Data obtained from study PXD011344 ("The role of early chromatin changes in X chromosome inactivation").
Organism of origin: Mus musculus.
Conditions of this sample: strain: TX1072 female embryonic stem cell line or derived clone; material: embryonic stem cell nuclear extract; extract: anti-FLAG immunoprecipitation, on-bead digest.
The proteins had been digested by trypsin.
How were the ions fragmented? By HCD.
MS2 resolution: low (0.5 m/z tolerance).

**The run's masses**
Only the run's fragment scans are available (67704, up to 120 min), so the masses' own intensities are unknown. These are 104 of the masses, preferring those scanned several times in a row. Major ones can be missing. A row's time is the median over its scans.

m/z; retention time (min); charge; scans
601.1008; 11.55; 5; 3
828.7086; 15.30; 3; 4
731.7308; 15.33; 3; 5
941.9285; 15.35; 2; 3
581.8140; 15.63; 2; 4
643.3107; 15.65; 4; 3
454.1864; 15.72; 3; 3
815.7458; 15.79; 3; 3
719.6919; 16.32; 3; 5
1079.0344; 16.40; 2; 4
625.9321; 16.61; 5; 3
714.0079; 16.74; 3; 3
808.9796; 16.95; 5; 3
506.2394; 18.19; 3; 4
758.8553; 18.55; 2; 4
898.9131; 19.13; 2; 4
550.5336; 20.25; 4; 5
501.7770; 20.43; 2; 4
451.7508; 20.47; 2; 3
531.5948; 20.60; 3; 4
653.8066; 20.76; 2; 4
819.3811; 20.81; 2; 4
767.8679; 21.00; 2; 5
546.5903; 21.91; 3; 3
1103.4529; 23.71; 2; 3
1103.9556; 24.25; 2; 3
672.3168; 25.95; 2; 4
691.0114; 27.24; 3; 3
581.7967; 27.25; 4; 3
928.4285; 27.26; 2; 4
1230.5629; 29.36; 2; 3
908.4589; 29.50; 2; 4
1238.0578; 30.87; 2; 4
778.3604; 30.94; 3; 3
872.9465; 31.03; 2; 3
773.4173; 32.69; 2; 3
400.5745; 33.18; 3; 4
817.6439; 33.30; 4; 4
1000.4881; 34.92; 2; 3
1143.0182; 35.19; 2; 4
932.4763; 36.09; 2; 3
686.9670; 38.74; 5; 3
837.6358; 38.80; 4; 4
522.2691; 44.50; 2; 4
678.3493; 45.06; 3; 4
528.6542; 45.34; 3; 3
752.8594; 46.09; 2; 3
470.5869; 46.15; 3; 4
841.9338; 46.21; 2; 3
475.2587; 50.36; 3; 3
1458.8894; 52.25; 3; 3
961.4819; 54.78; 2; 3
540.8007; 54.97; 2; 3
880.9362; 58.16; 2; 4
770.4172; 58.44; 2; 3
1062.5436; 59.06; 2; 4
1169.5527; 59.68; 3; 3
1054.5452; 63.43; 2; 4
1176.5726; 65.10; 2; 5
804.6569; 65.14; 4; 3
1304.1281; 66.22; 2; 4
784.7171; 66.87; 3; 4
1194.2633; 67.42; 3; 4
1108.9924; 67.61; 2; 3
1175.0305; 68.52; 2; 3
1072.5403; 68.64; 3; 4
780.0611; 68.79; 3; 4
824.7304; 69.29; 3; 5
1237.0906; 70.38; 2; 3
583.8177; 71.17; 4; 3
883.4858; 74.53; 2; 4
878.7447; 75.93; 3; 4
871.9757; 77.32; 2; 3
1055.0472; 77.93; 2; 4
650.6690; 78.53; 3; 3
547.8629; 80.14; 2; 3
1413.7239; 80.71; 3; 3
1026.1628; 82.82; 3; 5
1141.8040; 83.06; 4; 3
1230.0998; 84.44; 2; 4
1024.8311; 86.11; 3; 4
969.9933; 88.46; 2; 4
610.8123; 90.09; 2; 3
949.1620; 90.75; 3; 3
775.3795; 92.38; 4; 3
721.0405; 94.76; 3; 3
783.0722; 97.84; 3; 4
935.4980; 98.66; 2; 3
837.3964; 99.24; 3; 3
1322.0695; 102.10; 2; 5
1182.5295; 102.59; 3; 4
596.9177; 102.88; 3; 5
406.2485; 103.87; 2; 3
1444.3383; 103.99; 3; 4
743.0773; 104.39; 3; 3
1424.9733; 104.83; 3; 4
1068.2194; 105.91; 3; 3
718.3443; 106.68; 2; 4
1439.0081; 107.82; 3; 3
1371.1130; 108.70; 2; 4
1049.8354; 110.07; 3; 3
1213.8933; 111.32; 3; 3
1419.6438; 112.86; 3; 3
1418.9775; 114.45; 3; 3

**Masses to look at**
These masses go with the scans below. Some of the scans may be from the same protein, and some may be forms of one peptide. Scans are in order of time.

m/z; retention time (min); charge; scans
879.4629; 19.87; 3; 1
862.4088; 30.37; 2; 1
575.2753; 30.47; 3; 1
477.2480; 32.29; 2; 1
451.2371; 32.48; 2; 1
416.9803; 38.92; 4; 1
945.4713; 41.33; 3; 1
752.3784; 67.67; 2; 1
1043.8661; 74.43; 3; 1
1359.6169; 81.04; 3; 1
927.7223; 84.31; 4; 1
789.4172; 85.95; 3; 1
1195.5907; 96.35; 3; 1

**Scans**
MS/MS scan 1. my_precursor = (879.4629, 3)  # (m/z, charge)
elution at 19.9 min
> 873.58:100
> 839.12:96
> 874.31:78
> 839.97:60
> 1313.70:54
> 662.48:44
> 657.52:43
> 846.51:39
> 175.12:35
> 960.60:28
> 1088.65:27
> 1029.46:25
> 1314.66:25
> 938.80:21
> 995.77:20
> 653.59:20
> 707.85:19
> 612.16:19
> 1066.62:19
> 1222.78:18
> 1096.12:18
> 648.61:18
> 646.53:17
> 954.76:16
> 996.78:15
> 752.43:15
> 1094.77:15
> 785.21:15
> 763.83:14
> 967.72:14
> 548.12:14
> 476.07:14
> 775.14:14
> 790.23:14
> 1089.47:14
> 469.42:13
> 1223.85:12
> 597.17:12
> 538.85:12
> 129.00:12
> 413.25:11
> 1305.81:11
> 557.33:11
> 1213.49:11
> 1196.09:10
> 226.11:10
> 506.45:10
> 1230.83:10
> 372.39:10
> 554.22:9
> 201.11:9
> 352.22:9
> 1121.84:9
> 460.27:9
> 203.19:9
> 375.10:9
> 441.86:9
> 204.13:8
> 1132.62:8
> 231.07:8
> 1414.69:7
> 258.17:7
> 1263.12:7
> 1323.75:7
Explained peaks:
y_1 +R: 175.12
y_3 +SI: 375.10
y_6 +GIT: 646.53
y_9 +DQA: 960.60
y_10 +Q: 1088.65
y_12 +PQ: 1313.70
y_12(2+): 657.52
y_13 +T: 1414.69
y_13(2+): 707.85
b_4: 413.25
b_10: 1094.77
b_10(2+): 548.12
b_11 +Q: 1222.78
b_11(2+): 612.16
b_12 +T: 1323.75
b_12(2+): 662.48
b_14(2+) +PQ: 775.14
b_15(2+) +Q: 839.12
b_12-H2O: 1305.81
b_12-H2O(2+): 653.59
y_12-H2O(2+) or b_6-H2O: 648.61
prec-H2O(3+): 873.58
y_10 isotope: 1089.47
b_11 isotope: 1223.85
y_12 isotope: 1314.66
First choice: LPSDRPSNKVQTPQQDQAGITSIR
Conf.: 99%

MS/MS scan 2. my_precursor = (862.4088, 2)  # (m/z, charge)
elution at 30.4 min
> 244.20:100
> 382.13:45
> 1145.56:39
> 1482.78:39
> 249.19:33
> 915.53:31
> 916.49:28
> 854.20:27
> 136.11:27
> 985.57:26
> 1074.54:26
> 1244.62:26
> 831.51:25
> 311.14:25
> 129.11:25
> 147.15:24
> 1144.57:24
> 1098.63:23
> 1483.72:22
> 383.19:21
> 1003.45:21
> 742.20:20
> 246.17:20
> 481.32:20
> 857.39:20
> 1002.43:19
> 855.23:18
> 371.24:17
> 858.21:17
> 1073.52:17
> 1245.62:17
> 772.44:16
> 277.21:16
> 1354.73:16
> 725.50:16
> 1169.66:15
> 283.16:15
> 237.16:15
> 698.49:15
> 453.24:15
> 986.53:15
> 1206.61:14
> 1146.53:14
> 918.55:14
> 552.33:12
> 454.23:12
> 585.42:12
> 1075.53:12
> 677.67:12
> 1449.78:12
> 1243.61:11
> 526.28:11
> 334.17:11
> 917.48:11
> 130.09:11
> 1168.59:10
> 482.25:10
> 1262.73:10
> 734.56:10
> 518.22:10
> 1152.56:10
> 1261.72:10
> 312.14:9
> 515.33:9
Explained peaks:
y_1 +K: 147.15
y_8: 915.53
y_9 +S: 1002.43
y_10 +A: 1073.52
y_11 +A: 1144.57
y_12 +V: 1243.61
b_2 +FY: 311.14
b_3 +A: 382.13
b_4 +V: 481.32
y_1-H2O: 129.11
a_2: 283.16
a_4: 453.24
a_5: 552.33
a_12: 1169.66
immonium Y: 136.11
First choice: FYAVVAASPTSCENHK
Conf.: 99%

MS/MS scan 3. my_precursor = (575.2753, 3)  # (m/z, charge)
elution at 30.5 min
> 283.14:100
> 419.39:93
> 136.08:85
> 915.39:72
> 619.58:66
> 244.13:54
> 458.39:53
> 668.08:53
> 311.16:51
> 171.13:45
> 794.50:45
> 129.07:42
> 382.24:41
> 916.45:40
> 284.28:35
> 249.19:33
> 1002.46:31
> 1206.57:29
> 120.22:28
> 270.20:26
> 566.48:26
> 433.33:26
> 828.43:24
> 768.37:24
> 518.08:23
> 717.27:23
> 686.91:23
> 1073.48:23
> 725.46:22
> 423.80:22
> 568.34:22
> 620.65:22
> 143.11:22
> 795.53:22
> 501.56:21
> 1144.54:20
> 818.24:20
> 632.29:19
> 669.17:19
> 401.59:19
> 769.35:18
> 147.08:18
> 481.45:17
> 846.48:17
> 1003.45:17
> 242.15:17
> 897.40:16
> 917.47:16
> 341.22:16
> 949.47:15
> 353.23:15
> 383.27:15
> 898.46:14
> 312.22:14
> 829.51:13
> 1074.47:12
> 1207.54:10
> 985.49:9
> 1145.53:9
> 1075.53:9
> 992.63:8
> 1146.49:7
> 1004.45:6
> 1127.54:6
Same neutral mass as scan 2, at another charge and at about the same time. Recurring here: scan 2's b_2, b_3, y_1, y_8, y_9, y_10 and y_11.
Explained peaks:
y_1 +K: 147.08
y_6: 717.27
y_7 +T: 818.24
y_8 +P: 915.39
y_8(2+): 458.39
y_9 +S: 1002.46
y_10 +A: 1073.48
y_11 +A: 1144.54
b_2 +FY: 311.16
b_3 +A: 382.24
y_1-H2O: 129.07
y_8-H2O: 897.40
y_11-NH3: 1127.54
a_2: 283.14
immonium Y: 136.08
b_3 isotope: 383.27
y_8 isotope: 916.45
y_9 isotope: 1003.45
y_10 isotope: 1074.47
y_11 isotope: 1145.53
First choice: FYAVVAASPTSCENHK
Conf.: 99%

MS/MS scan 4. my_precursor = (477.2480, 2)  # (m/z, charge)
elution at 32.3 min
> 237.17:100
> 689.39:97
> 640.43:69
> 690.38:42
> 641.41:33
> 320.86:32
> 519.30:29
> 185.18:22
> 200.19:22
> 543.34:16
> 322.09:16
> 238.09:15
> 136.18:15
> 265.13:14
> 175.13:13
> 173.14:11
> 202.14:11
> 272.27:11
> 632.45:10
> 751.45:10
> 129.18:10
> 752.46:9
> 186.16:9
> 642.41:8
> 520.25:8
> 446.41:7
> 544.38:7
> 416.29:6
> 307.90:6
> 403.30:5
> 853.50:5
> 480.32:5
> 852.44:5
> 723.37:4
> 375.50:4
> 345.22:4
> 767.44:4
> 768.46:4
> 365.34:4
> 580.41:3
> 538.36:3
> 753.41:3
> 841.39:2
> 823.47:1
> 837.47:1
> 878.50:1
Explained peaks:
y_1 +R: 175.13
y_4 +GAI: 416.29
y_5 +C: 519.30
y_6 +I: 632.45
y_7 +G: 689.39
y_7(2+): 345.22
y_8 +Y: 852.44
b_2 +TY: 265.13
b_5 +GIC: 538.36
a_2: 237.17
immonium Y: 136.18
y_7 isotope: 690.38
First choice: TYGICGAIR
Conf.: 99%

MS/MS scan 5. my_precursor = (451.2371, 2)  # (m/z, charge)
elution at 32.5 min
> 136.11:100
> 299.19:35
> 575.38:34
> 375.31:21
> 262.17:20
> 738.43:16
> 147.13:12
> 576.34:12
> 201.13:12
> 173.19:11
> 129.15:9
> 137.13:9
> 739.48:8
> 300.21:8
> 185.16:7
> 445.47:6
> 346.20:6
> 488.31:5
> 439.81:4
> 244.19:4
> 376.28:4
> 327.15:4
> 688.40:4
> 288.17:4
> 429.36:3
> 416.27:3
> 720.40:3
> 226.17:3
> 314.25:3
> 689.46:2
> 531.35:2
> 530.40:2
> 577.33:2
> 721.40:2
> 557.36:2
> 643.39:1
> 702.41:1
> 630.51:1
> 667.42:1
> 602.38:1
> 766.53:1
Explained peaks:
y_1 +K: 147.13
y_2 +D: 262.17
y_3 +L: 375.31
y_4 +I: 488.31
y_5 +S: 575.38
y_5(2+): 288.17
y_6 +Y: 738.43
b_2 +YY: 327.15
y_1-H2O: 129.15
y_2-H2O: 244.19
y_5-H2O: 557.36
y_6-H2O: 720.40
a_2: 299.19
y_3 isotope: 376.28
y_5 isotope: 576.34
y_6 isotope: 739.48
First choice: YYSILDK
Conf.: 99%

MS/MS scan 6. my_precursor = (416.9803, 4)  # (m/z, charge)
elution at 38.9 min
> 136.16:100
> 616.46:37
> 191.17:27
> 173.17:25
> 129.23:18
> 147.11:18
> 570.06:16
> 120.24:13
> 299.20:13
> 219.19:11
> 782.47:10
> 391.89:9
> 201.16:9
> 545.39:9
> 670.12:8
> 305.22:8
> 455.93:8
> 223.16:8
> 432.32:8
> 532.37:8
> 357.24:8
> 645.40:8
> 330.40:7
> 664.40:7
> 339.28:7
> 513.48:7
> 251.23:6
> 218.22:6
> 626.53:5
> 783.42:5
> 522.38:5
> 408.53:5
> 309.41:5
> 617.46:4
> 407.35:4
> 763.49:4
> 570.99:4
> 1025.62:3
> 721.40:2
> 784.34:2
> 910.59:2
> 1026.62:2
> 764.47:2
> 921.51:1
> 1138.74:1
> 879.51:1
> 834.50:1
Relative to scan 5, the neutral mass is about 763.43 Da heavier. Recurring here: that scan's y_1. Shifted by that mass, divided by the ion's charge: scan 5's y_2 to 1025.62 (y_9 here), y_3 to 1138.74 (y_10 here), y_5(2+) to 670.12 (y_12(2+) here).
Explained peaks:
y_1 +K: 147.11
y_2 +A: 218.22
y_3 +S: 305.22
y_5 +NL: 532.37
y_6 +L: 645.40
y_7 +H: 782.47
y_7(2+): 391.89
y_8 +K: 910.59
y_8(2+): 455.93
y_9 +D: 1025.62
y_9(2+): 513.48
y_10 +L: 1138.74
y_10(2+): 570.06
y_11(2+) +I: 626.53
y_12(2+) +S: 670.12
y_1-H2O: 129.23
y_2-NH3: 201.16
a_2: 299.20
immonium Y: 136.16
y_7 isotope: 783.42
y_9 isotope: 1026.62
First choice: YYSILDKHLNLSAK
Conf.: 99%

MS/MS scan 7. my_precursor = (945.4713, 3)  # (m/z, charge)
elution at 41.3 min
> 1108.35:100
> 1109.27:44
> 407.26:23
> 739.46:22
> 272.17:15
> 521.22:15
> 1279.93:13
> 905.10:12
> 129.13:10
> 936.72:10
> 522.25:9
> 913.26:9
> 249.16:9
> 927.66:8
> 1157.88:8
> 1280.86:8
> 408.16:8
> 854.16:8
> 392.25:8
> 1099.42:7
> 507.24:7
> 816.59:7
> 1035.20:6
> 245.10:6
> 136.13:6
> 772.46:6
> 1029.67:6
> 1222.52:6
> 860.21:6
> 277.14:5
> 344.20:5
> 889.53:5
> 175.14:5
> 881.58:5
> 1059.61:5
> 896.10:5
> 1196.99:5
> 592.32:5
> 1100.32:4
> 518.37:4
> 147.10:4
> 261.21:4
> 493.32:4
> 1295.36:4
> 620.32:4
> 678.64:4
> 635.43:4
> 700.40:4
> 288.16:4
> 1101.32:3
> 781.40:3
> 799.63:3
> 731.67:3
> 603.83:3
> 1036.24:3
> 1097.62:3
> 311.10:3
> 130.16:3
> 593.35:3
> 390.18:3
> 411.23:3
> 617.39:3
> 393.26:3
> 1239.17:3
Explained peaks:
y_1 +K: 147.10
y_7: 700.40
y_10 +P[Oxidation]QR: 1097.62
y_12(2+) +EE: 678.64
y_16(2+): 913.26
y_19(2+) +PYE: 1108.35
y_19(3+): 739.46
y_20(2+) +V: 1157.88
y_22(2+) +DE: 1279.93
b_2 +IY: 277.14
b_3 +D: 392.25
b_4 +E: 521.22
b_5 +V: 620.32
b_22(2+): 1295.36
y_1-H2O: 129.13
a_2: 249.16
immonium Y: 136.13
b_3 isotope: 393.26
First choice: IYDEVPYEKVQDEEP[Oxidation]QRPTGAQVK
Conf.: 50%
Also possible: IYDEVPYEKVQDEEPQRP[Oxidation]TGAQVK (10%)

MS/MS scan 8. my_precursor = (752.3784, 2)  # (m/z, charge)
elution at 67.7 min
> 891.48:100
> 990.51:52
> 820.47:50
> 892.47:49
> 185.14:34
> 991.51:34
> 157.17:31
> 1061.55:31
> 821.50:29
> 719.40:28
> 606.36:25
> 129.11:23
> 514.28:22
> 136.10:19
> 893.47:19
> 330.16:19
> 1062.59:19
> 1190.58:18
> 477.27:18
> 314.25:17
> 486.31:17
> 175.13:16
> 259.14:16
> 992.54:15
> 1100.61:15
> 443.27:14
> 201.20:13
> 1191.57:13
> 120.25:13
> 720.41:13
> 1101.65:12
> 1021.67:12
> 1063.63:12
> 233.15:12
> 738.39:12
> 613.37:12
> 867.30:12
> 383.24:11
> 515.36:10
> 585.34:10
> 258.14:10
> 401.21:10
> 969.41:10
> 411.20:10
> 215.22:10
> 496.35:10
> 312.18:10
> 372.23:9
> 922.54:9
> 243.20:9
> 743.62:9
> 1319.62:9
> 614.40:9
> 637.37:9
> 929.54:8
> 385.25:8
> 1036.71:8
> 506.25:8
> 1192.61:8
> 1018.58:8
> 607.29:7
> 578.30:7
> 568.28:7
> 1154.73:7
Explained peaks:
y_1 +R: 175.13
y_4 +AQC: 477.27
y_5 +E: 606.36
y_6 +L: 719.40
y_7 +T: 820.47
y_8 +A: 891.48
y_9 +V: 990.51
y_10 +A: 1061.55
y_11 +E: 1190.58
y_12 +E: 1319.62
b_2 +AL: 185.14
b_3 +E: 314.25
b_4 +E: 443.27
b_5 +A: 514.28
b_6 +V: 613.37
a_2: 157.17
a_5: 486.31
a_6: 585.34
prec-H2O(2+): 743.62
b_5 isotope: 515.36
y_5 isotope: 607.29
y_6 isotope: 720.41
y_7 isotope: 821.50
y_8 isotope: 892.47
y_9 isotope: 991.51
y_10 isotope: 1062.59
y_11 isotope: 1191.57
First choice: ALEEAVATLEAQCR
Conf.: 99%

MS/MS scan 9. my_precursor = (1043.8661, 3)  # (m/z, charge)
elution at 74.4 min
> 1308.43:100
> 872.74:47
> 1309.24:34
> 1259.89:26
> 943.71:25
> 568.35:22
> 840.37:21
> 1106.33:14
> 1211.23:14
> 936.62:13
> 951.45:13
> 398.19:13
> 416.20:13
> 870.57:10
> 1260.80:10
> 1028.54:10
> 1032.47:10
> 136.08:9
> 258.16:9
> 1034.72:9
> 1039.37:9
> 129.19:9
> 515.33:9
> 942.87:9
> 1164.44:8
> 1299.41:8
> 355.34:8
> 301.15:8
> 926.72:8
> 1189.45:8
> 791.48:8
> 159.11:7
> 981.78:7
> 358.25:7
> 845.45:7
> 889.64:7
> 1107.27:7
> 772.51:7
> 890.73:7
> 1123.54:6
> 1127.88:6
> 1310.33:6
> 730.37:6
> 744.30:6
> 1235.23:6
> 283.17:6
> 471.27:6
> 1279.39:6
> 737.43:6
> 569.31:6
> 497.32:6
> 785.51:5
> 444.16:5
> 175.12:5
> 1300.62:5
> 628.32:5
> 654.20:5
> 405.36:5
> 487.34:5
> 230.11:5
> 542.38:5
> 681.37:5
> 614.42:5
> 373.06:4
Explained peaks:
y_4: 358.25
y_5 +L: 471.27
y_6 +P: 568.35
y_17(2+): 936.62
y_20(2+) +PNK: 1106.33
y_22(2+) +PL: 1211.23
y_23(2+) +P: 1259.89
y_24(2+) +P: 1308.43
y_24(3+): 872.74
b_2 +SA: 159.11
b_3 +A: 230.11
b_5 +AD: 416.20
b_6 +V: 515.33
b_6(2+): 258.16
y_1-H2O: 129.19
b_5-H2O: 398.19
b_6-H2O: 497.32
y_23(3+) or b_17(2+): 840.37
immonium Y: 136.08
y_6 isotope: 569.31
First choice: SAAADVPPPLPNKPPPEDYYEEALPLGPGK
Conf.: 99%

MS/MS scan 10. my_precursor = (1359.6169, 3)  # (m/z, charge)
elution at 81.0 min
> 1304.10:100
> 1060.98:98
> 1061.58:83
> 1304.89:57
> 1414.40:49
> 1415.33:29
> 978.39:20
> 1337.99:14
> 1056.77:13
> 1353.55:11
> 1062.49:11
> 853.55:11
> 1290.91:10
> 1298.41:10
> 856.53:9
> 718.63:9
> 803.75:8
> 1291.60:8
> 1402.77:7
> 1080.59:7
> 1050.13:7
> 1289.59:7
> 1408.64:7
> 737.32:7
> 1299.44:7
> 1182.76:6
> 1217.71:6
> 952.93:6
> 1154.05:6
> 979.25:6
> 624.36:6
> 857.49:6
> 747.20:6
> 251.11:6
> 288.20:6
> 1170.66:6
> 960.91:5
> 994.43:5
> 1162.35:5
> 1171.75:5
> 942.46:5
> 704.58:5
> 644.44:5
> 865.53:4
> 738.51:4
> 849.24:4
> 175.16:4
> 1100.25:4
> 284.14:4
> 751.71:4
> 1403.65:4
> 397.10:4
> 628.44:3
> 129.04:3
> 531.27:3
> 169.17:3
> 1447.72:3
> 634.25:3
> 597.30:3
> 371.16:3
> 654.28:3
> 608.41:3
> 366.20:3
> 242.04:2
Explained peaks: none
First choice: none found

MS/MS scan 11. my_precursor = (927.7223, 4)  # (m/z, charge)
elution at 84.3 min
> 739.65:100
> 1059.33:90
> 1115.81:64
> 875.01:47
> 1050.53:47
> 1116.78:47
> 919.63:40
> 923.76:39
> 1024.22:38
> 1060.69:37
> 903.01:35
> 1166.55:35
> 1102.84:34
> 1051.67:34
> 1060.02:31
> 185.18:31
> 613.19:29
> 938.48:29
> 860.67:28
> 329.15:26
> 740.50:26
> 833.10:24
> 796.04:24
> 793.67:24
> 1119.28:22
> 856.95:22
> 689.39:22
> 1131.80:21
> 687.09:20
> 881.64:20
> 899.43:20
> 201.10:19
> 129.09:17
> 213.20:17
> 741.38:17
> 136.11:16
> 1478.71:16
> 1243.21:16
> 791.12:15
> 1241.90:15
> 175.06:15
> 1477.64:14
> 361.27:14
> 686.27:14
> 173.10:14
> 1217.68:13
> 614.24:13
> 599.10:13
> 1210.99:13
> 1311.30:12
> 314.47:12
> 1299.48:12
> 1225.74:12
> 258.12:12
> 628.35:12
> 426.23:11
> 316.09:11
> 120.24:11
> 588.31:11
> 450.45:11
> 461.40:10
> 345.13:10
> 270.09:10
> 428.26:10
Explained peaks:
y_1 +R: 175.06
y_3 +SV: 361.27
y_5 +KV: 588.31
y_6 +T: 689.39
y_8 +DD: 919.63
y_9 +M: 1050.53
y_13: 1477.64
y_13(2+): 739.65
y_14(2+) +L: 796.04
y_20(2+): 1119.28
b_2 +VL: 213.20
b_12(2+): 613.19
b_15(2+) +FVD: 793.67
b_20(2+): 1059.33
b_21(2+) +L: 1115.81
a_2: 185.18
immonium F: 120.24
y_9 isotope: 1051.67
y_13 isotope: 1478.71
First choice: VLAGLLHLGNVHFVDSEDEALPCQVMDDTKVSVR at M+1
Conf.: 80%
Also possible: VLAGLLHLGN[Deamidated]VHFVDSEDEALPCQVMDDTKVSVR (10%)

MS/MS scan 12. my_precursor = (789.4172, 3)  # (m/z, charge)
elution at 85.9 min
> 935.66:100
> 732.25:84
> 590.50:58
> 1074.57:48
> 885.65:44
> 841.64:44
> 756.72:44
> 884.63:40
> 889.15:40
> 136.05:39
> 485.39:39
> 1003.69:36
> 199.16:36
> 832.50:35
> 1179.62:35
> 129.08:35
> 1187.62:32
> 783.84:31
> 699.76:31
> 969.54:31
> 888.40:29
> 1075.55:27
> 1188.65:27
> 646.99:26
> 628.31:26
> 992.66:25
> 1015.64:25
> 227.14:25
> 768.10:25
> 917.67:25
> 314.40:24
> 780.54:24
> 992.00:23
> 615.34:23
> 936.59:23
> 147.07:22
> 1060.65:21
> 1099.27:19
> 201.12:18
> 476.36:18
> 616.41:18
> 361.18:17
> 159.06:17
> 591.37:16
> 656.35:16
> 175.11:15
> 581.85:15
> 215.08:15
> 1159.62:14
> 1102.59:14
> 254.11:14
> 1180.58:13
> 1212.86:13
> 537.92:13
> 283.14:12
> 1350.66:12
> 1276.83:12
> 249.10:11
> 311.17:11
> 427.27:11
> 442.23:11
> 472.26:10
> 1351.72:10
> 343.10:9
Explained peaks:
y_1 +K: 147.07
y_3 +LT: 361.18
y_4 +D: 476.36
y_5 +D: 591.37
y_7 +QL: 832.50
y_8 +H: 969.54
y_8(2+): 485.39
y_10 +PL: 1179.62
y_10(2+): 590.50
y_11(2+) +I: 646.99
y_19(3+): 732.25
b_4: 442.23
b_10: 1074.57
b_10(2+): 537.92
b_11 +I: 1187.62
b_13(2+) +PL: 699.76
b_14(2+) +H: 768.10
b_18(2+): 1003.69
y_1-H2O: 129.08
b_8 or b_16(2+): 888.40
b_10 isotope: 1075.55
y_10 isotope: 1180.58
b_11 isotope: 1188.65
First choice: GDLREFLGGEIPLHQLDDLTK
Conf.: 99%

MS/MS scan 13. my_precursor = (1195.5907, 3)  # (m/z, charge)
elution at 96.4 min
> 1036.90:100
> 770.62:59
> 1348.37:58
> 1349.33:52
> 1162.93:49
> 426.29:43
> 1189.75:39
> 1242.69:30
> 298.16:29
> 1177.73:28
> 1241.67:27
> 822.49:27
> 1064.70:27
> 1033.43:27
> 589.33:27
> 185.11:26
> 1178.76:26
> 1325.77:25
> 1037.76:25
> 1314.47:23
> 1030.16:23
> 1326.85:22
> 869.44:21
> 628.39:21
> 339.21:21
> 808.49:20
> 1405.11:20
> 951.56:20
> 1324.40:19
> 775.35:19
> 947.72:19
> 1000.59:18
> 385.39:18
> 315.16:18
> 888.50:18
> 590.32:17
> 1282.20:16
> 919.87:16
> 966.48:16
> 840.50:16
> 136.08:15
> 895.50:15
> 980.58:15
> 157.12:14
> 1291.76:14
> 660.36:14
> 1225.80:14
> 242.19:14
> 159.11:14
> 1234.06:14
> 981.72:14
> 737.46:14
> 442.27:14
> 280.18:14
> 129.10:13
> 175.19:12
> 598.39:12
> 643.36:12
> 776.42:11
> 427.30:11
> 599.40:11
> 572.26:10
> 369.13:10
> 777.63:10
Explained peaks:
y_4: 442.27
y_5 +R: 598.39
y_7 +SH: 822.49
y_8 +E: 951.56
y_9 +L: 1064.70
y_10 +L: 1177.73
y_14(2+): 840.50
y_16(2+) +TG: 919.87
b_2 +SP: 185.11
b_3 +L: 298.16
b_4 +Q: 426.29
b_5 +Y: 589.33
b_6 +A: 660.36
b_7 +D: 775.35
b_8 +I: 888.50
b_3-H2O: 280.18
b_5-NH3: 572.26
b_6-NH3: 643.36
a_2: 157.12
prec-H2O(3+): 1189.75
immonium Y: 136.08
b_4 isotope: 427.30
b_7 isotope: 776.42
y_10 isotope: 1178.76
First choice: SPLQYADICPDPSASCVTGFNQILLESHRPVQV
Conf.: 99%

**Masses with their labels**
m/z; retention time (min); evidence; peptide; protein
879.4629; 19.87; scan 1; LPSDRPSNKVQTPQQDQAGITSIR; Myo19
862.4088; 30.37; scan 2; FYAVVAASPTSCENHK; Myo19
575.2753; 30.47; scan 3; FYAVVAASPTSCENHK; Myo19
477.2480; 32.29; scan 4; TYGICGAIR; Rps21
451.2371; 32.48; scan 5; YYSILDK; Arhgap42
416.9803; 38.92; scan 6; YYSILDKHLNLSAK; Arhgap42
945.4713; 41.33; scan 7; IYDEVPYEKVQDEEP[Oxidation]QRPTGAQVK (only a guess); Afap1l1, if the peptide is right
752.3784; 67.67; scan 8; ALEEAVATLEAQCR; Afap1l1
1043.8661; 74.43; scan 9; SAAADVPPPLPNKPPPEDYYEEALPLGPGK; Afap1l1
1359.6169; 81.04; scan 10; no label; -
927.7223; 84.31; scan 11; VLAGLLHLGNVHFVDSEDEALPCQVMDDTKVSVR at M+1 (uncertain); Myo19
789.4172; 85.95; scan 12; GDLREFLGGEIPLHQLDDLTK; Myo19
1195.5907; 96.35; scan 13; SPLQYADICPDPSASCVTGFNQILLESHRPVQV; Myo19

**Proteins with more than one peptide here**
- Scans 1, 2, 3, 11, 12 and 13: 5 peptides of Unconventional myosin-XIX (Myo19, Q5SV80). These scans cover residues 22-42, 148-163, 299-332, 894-917 and 931-963 of its 963 residues.
- Scans 5 and 6: 2 peptides of Rho GTPase activating protein 42 (Arhgap42, A0A1L1SSL0). These scans cover residues 141-154 of its 180 residues.
- Scans 8 and 9: 2 peptides of Actin filament-associated protein 1-like 1 (Afap1l1, Q8BZI0). These scans cover residues 108-137 and 664-677 of its 768 residues. Scan 7 may belong here too.